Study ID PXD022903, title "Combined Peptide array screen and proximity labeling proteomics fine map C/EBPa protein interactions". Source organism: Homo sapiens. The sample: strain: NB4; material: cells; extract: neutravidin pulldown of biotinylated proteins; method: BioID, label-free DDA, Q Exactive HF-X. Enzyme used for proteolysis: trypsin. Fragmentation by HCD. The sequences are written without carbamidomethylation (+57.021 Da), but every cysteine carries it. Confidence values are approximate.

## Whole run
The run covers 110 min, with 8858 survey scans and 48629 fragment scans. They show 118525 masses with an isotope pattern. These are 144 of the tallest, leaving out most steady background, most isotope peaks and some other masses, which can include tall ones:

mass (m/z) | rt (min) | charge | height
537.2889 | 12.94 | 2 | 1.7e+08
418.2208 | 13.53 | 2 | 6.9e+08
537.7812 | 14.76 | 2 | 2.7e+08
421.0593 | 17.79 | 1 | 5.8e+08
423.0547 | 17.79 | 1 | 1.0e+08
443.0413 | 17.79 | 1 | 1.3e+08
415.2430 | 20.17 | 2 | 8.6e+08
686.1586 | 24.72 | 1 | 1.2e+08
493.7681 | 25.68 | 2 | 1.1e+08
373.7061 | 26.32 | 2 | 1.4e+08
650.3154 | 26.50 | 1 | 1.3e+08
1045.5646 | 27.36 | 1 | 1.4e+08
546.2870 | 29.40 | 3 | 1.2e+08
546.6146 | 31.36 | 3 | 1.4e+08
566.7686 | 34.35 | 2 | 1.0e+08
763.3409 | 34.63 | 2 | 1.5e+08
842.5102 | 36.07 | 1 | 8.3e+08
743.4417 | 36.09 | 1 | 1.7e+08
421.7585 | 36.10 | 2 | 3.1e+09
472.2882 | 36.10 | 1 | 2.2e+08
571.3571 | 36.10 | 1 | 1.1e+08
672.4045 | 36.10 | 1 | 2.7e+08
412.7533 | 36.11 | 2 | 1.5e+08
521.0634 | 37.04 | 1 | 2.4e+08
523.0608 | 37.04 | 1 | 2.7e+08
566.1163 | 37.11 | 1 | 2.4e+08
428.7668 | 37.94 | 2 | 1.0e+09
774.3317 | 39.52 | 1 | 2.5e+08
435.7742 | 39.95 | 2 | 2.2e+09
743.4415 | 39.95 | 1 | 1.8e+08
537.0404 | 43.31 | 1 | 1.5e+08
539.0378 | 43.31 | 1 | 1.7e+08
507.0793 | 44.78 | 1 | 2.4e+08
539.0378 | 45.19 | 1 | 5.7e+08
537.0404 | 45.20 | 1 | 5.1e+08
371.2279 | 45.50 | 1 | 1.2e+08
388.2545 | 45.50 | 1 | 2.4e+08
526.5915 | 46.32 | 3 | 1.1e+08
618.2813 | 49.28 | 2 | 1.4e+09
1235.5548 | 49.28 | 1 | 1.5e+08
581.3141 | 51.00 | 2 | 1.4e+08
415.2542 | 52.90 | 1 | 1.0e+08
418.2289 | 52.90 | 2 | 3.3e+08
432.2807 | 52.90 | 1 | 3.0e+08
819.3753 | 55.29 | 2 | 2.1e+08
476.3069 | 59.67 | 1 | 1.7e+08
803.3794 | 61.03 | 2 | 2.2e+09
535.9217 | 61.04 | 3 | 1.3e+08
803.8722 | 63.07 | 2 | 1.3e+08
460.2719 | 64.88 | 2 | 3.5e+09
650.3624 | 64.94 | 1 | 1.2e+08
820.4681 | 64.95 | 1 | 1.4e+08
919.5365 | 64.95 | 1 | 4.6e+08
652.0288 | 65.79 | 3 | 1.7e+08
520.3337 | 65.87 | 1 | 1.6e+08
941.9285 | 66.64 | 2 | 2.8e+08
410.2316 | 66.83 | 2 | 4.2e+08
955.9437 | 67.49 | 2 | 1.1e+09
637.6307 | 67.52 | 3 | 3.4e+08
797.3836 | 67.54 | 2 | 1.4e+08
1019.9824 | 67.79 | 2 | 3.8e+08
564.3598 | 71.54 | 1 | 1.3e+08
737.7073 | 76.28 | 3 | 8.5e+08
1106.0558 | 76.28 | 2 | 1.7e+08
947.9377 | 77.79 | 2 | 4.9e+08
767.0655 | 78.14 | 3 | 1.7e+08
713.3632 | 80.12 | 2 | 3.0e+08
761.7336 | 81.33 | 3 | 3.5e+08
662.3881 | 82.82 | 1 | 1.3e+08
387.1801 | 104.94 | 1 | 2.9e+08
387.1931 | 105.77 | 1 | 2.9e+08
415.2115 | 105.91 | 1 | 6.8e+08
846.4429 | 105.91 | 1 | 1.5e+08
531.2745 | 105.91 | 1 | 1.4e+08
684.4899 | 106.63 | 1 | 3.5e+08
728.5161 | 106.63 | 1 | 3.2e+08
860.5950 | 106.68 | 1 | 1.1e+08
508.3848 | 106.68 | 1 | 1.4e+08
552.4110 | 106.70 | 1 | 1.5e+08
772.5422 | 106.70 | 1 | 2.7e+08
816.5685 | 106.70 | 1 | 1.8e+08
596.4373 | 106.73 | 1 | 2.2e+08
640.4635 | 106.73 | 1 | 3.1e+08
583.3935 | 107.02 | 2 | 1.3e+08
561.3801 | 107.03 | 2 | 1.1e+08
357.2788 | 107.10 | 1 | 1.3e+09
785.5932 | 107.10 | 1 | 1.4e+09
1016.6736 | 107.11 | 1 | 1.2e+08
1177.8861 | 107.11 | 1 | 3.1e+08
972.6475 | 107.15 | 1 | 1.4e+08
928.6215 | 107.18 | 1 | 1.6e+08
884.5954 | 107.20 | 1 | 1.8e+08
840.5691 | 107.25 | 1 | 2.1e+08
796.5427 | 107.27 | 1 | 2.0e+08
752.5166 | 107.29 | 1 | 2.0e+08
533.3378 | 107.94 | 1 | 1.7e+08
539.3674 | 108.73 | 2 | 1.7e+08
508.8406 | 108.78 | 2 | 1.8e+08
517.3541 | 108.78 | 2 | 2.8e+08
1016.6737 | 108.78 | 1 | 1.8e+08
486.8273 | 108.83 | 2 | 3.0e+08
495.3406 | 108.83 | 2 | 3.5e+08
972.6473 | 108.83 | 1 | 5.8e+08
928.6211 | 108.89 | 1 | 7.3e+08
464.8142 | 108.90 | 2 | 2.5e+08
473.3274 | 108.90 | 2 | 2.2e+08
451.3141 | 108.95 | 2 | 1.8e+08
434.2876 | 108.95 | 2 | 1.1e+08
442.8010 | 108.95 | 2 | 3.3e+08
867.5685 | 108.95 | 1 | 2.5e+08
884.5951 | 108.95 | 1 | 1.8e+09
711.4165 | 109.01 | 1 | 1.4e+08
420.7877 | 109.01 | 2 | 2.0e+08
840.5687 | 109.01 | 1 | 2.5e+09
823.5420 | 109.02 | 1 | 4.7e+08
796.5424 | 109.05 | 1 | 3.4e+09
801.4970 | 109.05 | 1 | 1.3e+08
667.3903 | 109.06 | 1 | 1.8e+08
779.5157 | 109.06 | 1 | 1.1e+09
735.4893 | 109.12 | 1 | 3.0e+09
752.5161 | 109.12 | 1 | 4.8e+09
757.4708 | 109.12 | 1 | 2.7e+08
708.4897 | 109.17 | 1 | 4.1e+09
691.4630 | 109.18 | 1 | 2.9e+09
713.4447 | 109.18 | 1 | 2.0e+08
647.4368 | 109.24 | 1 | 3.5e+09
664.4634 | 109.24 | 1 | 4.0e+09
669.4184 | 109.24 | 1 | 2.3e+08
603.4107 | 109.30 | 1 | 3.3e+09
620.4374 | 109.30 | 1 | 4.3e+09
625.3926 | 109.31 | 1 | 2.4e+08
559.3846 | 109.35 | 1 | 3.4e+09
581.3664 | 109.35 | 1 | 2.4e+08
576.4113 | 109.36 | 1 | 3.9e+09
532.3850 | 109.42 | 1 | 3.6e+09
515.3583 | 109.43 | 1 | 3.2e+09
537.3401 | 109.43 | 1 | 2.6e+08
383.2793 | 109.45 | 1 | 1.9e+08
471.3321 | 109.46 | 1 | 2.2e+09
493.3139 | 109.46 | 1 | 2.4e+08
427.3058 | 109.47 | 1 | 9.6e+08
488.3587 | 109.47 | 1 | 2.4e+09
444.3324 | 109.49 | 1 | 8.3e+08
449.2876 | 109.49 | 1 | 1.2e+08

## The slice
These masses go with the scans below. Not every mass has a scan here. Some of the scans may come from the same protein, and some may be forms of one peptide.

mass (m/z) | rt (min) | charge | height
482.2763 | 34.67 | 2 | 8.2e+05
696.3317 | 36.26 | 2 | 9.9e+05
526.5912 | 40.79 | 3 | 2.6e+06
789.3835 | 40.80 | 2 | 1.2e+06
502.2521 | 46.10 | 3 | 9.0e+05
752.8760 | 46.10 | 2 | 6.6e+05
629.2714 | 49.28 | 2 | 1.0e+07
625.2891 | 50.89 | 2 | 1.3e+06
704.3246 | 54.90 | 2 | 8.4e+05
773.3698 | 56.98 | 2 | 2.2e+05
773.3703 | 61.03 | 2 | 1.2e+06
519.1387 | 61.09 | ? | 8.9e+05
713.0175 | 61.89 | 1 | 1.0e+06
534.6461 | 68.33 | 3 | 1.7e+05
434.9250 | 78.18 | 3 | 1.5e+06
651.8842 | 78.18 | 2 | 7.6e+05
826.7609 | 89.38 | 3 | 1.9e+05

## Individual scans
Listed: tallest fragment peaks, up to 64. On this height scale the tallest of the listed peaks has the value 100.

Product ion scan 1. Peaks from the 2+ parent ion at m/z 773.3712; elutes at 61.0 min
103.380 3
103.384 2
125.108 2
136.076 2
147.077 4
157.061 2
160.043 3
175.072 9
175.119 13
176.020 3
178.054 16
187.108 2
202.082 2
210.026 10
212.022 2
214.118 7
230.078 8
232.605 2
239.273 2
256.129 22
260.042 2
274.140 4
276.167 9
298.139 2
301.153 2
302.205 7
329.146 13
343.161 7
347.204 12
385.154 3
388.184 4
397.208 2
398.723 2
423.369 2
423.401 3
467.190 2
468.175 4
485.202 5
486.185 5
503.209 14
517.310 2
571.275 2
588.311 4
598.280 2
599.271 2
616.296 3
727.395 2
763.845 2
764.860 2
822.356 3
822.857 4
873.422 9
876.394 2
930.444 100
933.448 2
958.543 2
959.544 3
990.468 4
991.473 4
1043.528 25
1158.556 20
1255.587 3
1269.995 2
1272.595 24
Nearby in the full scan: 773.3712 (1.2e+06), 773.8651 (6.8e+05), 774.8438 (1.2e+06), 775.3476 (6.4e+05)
Peak labels: 175.119: y_1 +R, 276.167: y_2 +T, 347.204: y_3 +A, 873.422: y_7, 930.444: y_8 +G, 1043.528: y_9 +I, 1158.556: y_10 +D, 1272.595: y_11 +N, 175.072: b_2 +SS, 274.140: b_3 +V, 388.184: b_4 +N, 503.209: b_5 +D, 616.296: b_6 +I, 157.061: b_2-H2O, 256.129: b_3-H2O, 485.202: b_5-H2O, 486.185: b_5-NH3, 598.280: b_6-H2O, 599.271: b_6-NH3, 147.077: a_2, 764.860: prec-NH3^2, 187.108: int SV, 202.082: int ND-CO, 214.118: int VN, 230.078: int ND, 301.153: int SVN, 329.146: int VND, 343.161: int NDI
Candidates: {"SSVNDIGDD[Dehydrated]WKATR": "35%", "SSVNDIGD[Dehydrated]DWKATR": "35%"}

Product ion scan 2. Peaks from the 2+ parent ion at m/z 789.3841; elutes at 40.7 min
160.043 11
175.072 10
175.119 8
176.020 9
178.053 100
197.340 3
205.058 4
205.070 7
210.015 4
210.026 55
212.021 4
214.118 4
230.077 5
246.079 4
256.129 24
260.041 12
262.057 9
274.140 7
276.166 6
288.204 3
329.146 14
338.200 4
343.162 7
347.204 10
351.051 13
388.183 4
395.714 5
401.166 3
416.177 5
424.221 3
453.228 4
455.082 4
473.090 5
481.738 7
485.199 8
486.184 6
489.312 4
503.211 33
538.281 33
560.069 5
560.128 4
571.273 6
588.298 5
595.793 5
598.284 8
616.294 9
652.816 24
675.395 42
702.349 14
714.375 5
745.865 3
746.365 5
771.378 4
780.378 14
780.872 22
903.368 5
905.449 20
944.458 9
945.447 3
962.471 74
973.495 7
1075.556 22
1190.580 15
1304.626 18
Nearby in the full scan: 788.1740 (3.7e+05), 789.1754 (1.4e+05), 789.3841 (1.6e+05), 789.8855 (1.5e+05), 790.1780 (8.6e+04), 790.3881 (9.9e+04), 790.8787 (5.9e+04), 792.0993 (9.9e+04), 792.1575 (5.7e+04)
Peak labels: 175.119: y_1 +R, 276.166: y_2 +T, 347.204: y_3 +A, 489.312: y_4 +K[Methyl], 675.395: y_5 +W, 905.449: y_7 +DD, 453.228: y_7^2, 962.471: y_8 +G, 481.738: y_8^2, 1075.556: y_9 +I, 538.281: y_9^2, 1190.580: y_10 +D, 595.793: y_10^2, 1304.626: y_11 +N, 652.816: y_11^2, 702.349: y_12^2 +V, 745.865: y_13^2 +S, 175.072: b_2 +SS, 274.140: b_3 +V, 388.183: b_4 +N, 503.211: b_5 +D, 616.294: b_6 +I, 903.368: b_9 +GDD, 944.458: y_8-H2O, 945.447: y_8-NH3, 256.129: b_3-H2O, 485.199: b_5-H2O, 486.184: b_5-NH3, 598.284: b_6-H2O, 588.298: a_6, 780.378: prec-H2O^2, 780.872: prec-NH3^2, 214.118: int VN, 230.077: int ND, 329.146: int VND, 343.162: int NDI, 401.166: int DIGD, 416.177: int SVND, 746.365: y_13^2+i
Candidates: {"SSVNDIGDDWK[Methyl]ATR": "90%"}

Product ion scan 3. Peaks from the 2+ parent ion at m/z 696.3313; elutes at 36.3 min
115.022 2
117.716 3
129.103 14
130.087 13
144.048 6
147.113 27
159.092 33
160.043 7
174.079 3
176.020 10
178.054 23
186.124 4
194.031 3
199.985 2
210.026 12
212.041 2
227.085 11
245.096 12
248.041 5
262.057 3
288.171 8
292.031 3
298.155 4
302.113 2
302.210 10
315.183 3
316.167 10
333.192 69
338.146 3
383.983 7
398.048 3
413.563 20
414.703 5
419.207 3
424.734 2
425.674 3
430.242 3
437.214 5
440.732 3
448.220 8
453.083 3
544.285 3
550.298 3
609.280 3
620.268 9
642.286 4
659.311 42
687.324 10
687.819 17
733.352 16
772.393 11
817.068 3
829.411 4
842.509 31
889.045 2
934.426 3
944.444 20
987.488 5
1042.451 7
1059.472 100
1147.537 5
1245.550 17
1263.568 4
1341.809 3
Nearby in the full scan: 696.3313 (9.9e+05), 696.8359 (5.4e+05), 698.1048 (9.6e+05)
Peak labels: 147.113: y_1 +K, 333.192: y_2 +W, 448.220: y_3 +D, 620.268: y_5 +GD, 733.352: y_6 +I, 430.242: b_4, 544.285: b_5 +N, 659.311: b_6 +D, 772.393: b_7 +I, 829.411: b_8 +G, 944.444: b_9 +D, 1059.472: b_10 +D, 1245.550: b_11 +W, 129.103: y_1-H2O, 130.087: y_1-NH3, 315.183: y_2-H2O, 316.167: y_2-NH3, 609.280: y_11-H2O^2, 642.286: b_6-NH3, 1042.451: b_10-NH3, 687.324: prec-H2O^2, 687.819: prec-NH3^2, 302.113: int DW, 159.092: immonium W
Candidates: {"RSSVNDIGDDWK": "99%"}

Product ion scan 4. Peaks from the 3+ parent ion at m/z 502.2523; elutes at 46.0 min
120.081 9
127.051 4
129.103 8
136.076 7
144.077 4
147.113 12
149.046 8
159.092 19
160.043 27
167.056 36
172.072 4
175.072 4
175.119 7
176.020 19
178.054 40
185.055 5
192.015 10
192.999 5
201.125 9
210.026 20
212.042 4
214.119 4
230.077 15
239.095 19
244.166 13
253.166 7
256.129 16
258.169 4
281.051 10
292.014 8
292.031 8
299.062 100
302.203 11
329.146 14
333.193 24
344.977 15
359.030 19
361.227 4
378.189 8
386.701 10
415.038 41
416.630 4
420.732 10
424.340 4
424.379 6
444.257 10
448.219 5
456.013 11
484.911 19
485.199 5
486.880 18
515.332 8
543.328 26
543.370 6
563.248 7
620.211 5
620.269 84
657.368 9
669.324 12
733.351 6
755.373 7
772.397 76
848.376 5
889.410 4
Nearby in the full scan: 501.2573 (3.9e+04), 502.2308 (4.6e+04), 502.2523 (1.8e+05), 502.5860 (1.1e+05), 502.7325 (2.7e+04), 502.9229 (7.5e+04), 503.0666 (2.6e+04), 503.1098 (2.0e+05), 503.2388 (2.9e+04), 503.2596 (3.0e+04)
Relative to scan 3, this peptide measures about 113.09 Da heavier. Shared peaks include scan 3's y_1, y_2, y_3, y_5 and y_6. Moved by the same mass: that scan's b_4 to 543.328 (b_5 here), b_5 to 657.368 (b_6 here), b_6 to 772.397 (b_7 here).
Peak labels: 147.113: y_1 +K, 333.193: y_2 +W, 448.219: y_3 +D, 563.248: y_4 +D, 620.269: y_5 +G, 733.351: y_6 +I, 848.376: y_7 +D, 444.257: b_4, 543.328: b_5 +V, 657.368: b_6 +N, 772.397: b_7 +D, 386.701: b_7^2, 129.103: y_1-H2O, 253.166: b_2-NH3, 214.119: b_4-NH3^2, 755.373: b_7-NH3, 378.189: b_7-NH3^2, 515.332: a_5, 329.146: int VND, 159.092: immonium W
Candidates: {"LRSSVNDIGDDWK": "99%"}

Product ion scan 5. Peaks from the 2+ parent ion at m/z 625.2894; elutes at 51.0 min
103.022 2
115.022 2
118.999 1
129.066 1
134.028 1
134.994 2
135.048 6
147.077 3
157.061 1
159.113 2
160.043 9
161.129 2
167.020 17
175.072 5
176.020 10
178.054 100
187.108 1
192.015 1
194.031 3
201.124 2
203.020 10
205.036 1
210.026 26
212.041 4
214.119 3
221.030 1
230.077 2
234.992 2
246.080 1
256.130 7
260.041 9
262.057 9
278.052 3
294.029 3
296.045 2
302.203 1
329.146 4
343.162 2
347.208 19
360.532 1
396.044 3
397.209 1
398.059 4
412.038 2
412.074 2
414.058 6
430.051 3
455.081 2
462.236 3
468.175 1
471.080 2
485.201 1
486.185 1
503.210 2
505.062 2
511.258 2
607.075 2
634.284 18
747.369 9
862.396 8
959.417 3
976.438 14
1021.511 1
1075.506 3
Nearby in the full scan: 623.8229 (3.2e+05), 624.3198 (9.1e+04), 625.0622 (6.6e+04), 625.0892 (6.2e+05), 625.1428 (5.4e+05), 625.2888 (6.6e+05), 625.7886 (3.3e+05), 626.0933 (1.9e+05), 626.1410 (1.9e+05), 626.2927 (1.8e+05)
Peak labels: nothing assigned
Candidates: unidentified

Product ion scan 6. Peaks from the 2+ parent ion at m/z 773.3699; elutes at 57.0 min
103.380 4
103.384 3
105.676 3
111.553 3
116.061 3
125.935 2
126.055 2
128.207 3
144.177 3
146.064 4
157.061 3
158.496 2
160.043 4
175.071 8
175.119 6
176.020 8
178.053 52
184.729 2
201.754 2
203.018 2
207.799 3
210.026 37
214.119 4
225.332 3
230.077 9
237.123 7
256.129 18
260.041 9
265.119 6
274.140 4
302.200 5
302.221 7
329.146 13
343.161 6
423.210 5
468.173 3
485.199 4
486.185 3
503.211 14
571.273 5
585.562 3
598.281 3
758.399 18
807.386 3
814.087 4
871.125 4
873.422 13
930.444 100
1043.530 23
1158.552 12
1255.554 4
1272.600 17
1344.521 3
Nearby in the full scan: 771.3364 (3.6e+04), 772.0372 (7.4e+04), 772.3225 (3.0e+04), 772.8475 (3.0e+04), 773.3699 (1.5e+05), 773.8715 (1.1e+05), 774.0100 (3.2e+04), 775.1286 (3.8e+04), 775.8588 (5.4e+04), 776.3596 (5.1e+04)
Peak labels: 175.119: y_1 +R, 758.399: y_6, 873.422: y_7 +D, 930.444: y_8 +G, 1043.530: y_9 +I, 1158.552: y_10 +D, 1272.600: y_11 +N, 175.071: b_2 +SS, 274.140: b_3 +V, 503.211: b_5 +ND, 571.273: y_10-NH3^2, 157.061: b_2-H2O, 256.129: b_3-H2O, 485.199: b_5-H2O, 486.185: b_5-NH3, 598.281: b_6-H2O, 214.119: int VN, 230.077: int ND, 329.146: int VND, 343.161: int NDI
Candidates: {"SSVNDIGDD[Dehydrated]WKATR": "40%", "SSVNDIGDDWKAT[Dehydrated]R": "35%"}

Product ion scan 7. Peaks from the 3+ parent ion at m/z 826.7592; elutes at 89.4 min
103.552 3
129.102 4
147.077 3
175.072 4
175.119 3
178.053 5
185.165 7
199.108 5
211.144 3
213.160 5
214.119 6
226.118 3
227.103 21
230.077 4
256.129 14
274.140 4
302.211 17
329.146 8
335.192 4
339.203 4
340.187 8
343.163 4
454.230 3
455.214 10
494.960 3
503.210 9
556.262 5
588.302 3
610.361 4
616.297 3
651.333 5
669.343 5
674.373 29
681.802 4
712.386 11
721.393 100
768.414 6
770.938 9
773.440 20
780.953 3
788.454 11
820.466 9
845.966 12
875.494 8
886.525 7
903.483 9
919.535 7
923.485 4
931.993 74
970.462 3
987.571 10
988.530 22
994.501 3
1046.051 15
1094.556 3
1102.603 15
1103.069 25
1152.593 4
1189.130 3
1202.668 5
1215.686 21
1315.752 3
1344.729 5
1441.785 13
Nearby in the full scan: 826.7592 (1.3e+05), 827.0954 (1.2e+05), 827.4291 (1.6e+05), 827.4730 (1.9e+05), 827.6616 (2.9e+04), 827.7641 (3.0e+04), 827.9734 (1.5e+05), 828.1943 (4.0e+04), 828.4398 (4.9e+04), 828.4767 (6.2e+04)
Compared with scan 2, the neutral mass is about 900.50 Da heavier. Recurring here: that scan's b_2, b_3, b_5, b_6 and y_1. Moved by the same mass, divided by the ion's charge: scan 2's y_7^2 to 903.483 (y_15^2 here), y_8^2 to 931.993 (y_16^2 here), y_9^2 to 988.530 (y_17^2 here), y_10^2 to 1046.051 (y_18^2 here), y_11^2 to 1103.069 (y_19^2 here).
Peak labels: 175.119: y_1 +R, 820.466: y_7, 919.535: y_8 +V, 788.454: y_13^2, 845.966: y_14^2 +D, 903.483: y_15^2 +D, 931.993: y_16^2 +G, 988.530: y_17^2 +I, 1046.051: y_18^2 +D, 1103.069: y_19^2 +N, 175.072: b_2 +SS, 274.140: b_3 +V, 503.210: b_5 +ND, 616.297: b_6 +I, 1152.593: b_21^2, 923.485: y_16-NH3^2, 1094.556: y_19-NH3^2, 256.129: b_3-H2O, 147.077: a_2, 588.302: a_6, 329.146: int VND, 343.163: int NDI
Candidates: {"SSVNDIGDDWK[Methyl]ATRVGINIFTR": "65%", "SSVNDIGDDWKATR[Methyl]VGINIFTR": "20%"}

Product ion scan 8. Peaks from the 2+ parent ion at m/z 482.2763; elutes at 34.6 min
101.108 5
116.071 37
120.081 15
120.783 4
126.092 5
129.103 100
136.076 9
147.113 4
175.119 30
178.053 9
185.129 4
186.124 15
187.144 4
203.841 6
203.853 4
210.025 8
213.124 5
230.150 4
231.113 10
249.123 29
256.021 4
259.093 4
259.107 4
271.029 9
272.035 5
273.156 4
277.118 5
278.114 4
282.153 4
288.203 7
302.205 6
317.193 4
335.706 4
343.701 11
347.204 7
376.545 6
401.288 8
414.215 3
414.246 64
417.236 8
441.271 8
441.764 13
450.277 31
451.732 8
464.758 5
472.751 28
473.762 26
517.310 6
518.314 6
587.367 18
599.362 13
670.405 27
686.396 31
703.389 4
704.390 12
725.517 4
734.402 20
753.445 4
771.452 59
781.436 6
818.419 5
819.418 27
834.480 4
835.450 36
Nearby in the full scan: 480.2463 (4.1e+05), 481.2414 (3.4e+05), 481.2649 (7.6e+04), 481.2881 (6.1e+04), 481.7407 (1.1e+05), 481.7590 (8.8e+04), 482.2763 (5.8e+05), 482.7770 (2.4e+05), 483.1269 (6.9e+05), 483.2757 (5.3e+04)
Peak labels: 175.119: y_1 +R, 288.203: y_2 +L, 401.288: y_3 +L, 587.367: y_4 +W, 734.402: y_5 +M[Oxidation], 835.450: y_6 +T, 230.150: b_2 +KT, 670.405: y_5-CH4SO, 771.452: y_6-CH4SO, 818.419: y_6-NH3, 213.124: b_2-NH3, 101.108: a_1, 450.277: prec-CH4SO^2, 473.762: prec-NH3^2
Candidates: {"KTM[Oxidation]WLLR": "99%"}

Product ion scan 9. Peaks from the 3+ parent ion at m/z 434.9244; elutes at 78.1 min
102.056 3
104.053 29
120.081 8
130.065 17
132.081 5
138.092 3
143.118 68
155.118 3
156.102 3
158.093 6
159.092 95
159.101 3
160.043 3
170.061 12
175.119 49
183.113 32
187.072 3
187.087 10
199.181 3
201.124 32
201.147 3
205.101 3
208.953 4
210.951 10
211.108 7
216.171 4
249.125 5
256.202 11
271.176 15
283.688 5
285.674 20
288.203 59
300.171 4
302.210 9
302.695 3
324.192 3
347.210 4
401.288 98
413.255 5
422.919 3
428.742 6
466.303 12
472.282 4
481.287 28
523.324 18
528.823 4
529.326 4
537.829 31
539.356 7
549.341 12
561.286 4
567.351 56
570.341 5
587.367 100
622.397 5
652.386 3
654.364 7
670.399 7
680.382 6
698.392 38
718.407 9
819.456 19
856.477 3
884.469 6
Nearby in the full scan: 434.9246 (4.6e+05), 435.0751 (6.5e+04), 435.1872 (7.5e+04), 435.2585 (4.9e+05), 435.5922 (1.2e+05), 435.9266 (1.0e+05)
Against scan 8, this peptide measures about 339.21 Da heavier. Shared peaks include scan 8's y_1, y_2, y_3 and y_4.
Peak labels: 175.119: y_1 +R, 288.203: y_2 +L, 401.288: y_3 +L, 201.147: y_3^2, 587.367: y_4 +W, 718.407: y_5 +M, 819.456: y_6 +T, 481.287: y_7^2 +K[Methyl], 537.829: y_8^2 +L, 158.093: y_1-NH3, 271.176: y_2-NH3, 570.341: y_4-NH3, 285.674: y_4-NH3^2, 472.282: y_7-H2O^2, 528.823: y_8-H2O^2, 211.108: b_2-H2O, 324.192: b_3-H2O, 466.303: b_4-H2O, 567.351: b_5-H2O, 698.392: b_6-H2O, 884.469: b_7-H2O, 102.056: a_1, 201.124: a_2, 256.202: int LK[Methyl], 300.171: int WL, 413.255: int WLL, 561.286: int K[Methyl]TMW, 104.053: immonium M, 159.092: immonium W, 529.326: y_8-H2O^2+i
Candidates: {"EVLK[Methyl]TMWLLR": "90%"}

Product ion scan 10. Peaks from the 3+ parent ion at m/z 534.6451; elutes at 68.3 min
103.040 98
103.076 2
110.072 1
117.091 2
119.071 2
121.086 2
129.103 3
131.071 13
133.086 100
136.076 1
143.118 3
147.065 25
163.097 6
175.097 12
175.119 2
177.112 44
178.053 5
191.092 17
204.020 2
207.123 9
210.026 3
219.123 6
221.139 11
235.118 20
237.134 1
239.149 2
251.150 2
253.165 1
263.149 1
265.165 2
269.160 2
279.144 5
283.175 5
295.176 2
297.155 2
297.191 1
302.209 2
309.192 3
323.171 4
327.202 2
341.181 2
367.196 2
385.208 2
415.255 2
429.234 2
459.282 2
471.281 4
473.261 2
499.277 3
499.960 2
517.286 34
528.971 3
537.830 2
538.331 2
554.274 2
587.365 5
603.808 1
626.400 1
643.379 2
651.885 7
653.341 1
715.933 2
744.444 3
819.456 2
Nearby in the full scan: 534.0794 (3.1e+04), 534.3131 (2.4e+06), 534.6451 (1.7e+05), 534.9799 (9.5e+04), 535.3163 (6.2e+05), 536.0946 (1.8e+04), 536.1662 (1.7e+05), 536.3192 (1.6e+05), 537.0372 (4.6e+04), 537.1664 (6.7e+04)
Peak labels: 175.119: y_1 +R, 587.365: y_4 +WLL, 819.456: y_6 +TM, 537.830: y_8^2 +LK[Methyl], 651.885: y_10^2 +EV, 715.933: y_11^2 +K, 744.444: y_12^2 +G, 499.277: b_9-H2O^2, 528.971: prec-NH3^3, 538.331: y_8^2+i
Candidates: {"NGKEVLK[Methyl]TMWLLR": "35%"}

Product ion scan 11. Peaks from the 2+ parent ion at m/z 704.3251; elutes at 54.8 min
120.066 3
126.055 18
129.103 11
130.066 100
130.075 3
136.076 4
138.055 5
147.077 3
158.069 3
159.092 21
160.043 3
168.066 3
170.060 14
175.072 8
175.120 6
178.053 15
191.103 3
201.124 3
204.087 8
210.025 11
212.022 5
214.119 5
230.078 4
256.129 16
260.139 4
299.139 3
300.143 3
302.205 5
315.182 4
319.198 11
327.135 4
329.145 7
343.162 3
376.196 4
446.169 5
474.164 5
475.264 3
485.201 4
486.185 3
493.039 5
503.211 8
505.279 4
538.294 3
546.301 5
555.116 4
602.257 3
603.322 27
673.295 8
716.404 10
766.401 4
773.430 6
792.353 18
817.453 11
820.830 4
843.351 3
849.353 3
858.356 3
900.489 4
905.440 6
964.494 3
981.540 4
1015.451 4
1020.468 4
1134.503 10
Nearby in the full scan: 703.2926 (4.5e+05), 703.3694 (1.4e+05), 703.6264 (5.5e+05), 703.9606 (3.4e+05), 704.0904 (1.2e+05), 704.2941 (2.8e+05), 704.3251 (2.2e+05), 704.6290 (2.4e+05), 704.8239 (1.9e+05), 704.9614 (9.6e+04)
Relative to scan 2, this peptide measures about 170.12 Da lighter. Shared peaks include that scan's b_2 and b_5. Shifted by that mass: that scan's y_4 to 319.198 (y_3 here), y_5 to 505.279 (y_4 here), y_8 to 792.353 (y_7 here), y_9 to 905.440 (y_8 here), y_10 to 1020.468 (y_9 here).
Peak labels: 120.066: y_1 +T, 191.103: y_2 +A, 319.198: y_3 +K, 505.279: y_4 +W, 792.353: y_7 +GDD, 905.440: y_8 +I, 1020.468: y_9 +D, 1134.503: y_10 +N, 175.072: b_2 +SS, 503.211: b_5 +VND, 256.129: b_3-H2O, 485.201: b_5-H2O, 486.185: b_5-NH3, 147.077: a_2, 329.145: int VND, 343.162: int NDI, 474.164: int GDDW, 159.092: immonium W
Candidates: {"SSVNDIGDDWKAT": "99%"}

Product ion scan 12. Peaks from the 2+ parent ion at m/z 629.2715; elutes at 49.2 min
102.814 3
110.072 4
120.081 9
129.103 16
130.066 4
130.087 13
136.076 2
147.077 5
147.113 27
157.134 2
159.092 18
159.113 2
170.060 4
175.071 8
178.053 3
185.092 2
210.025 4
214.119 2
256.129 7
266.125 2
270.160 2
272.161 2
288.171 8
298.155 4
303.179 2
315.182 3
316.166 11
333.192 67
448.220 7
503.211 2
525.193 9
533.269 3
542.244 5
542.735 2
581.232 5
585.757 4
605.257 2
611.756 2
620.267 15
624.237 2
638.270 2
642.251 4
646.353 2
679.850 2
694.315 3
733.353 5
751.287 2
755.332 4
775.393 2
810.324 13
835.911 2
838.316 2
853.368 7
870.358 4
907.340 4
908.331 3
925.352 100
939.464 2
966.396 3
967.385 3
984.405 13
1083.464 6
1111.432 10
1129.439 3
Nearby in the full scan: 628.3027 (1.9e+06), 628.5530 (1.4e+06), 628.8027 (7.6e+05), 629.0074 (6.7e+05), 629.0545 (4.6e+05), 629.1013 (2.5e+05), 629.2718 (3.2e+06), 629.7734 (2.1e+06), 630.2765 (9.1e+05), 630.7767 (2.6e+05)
Relative to scan 3, this peptide measures about 134.12 Da lighter. The peaks in common include scan 3's y_1, y_2, y_3, y_5 and y_6. Moved by the same mass: that scan's b_6 to 525.193 (b_5 here), b_7 to 638.270 (b_6 here), b_9 to 810.324 (b_8 here), b_10 to 925.352 (b_9 here), b_11 to 1111.432 (b_10 here).
Peak labels: 147.113: y_1 +K, 333.192: y_2 +W, 448.220: y_3 +D, 620.267: y_5 +GD, 733.353: y_6 +I, 870.358: y_7 +D[Cation:Na], 984.405: y_8 +N, 1083.464: y_9 +V, 542.244: y_9^2, 585.757: y_10^2 +S, 175.071: b_2 +SS, 525.193: b_5 +VND[Cation:Na], 638.270: b_6 +I, 810.324: b_8 +GD, 925.352: b_9 +D, 1111.432: b_10 +W, 129.103: y_1-H2O, 130.087: y_1-NH3, 315.182: y_2-H2O, 316.166: y_2-NH3, 966.396: y_8-H2O, 967.385: y_8-NH3, 256.129: b_3-H2O, 907.340: b_9-H2O, 908.331: b_9-NH3, 147.077: a_2, 214.119: int VN, 159.092: immonium W
Candidates: {"SSVNDIGDDWK with a sodium ion in place of a proton (+21.982 Da); the site is not settled": "90%"}

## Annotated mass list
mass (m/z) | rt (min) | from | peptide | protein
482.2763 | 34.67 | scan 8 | KTM[Oxidation]WLLR | AVD of Gallus gallus, a contaminant
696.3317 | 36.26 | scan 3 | RSSVNDIGDDWK | AVD of Gallus gallus, a contaminant
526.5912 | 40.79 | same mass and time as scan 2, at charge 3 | SSVNDIGDDWK[Methyl]ATR | AVD of Gallus gallus, a contaminant
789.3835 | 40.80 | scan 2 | SSVNDIGDDWK[Methyl]ATR | AVD of Gallus gallus, a contaminant
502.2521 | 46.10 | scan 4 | LRSSVNDIGDDWK | AVD of Gallus gallus, a contaminant
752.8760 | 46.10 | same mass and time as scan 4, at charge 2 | LRSSVNDIGDDWK | AVD of Gallus gallus, a contaminant
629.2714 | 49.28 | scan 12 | SSVNDIGDDWK and a sodium ion in place of a proton (+21.982 Da), position not fixed by the fragments | AVD of Gallus gallus, a contaminant
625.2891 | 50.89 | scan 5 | unassigned | -
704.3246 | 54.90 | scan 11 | SSVNDIGDDWKAT | AVD of Gallus gallus, a contaminant
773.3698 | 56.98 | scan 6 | SSVNDIGDD[Dehydrated]WKATR (only a guess) | AVD of Gallus gallus, a contaminant, if the peptide is right
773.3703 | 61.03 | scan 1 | SSVNDIGDD[Dehydrated]WKATR (only a guess) | AVD of Gallus gallus, a contaminant, if the peptide is right
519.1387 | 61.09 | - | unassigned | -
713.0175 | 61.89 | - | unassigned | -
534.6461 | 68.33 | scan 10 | NGKEVLK[Methyl]TMWLLR (only a guess) | AVD of Gallus gallus, a contaminant, if the peptide is right
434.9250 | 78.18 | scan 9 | EVLK[Methyl]TMWLLR | AVD of Gallus gallus, a contaminant
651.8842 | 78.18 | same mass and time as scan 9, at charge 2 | EVLK[Methyl]TMWLLR | AVD of Gallus gallus, a contaminant
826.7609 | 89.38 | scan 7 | SSVNDIGDDWK[Methyl]ATRVGINIFTR (site uncertain) | AVD of Gallus gallus, a contaminant

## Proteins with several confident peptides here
- Scans 2, 3, 4, 7, 8, 9, 11 and 12: 8 peptides of Avidin (AVD, P02701, Gallus gallus), a common contaminant. These scans cover residues 115-146 of its 152 residues. Scans 1, 6 and 10 may belong here too.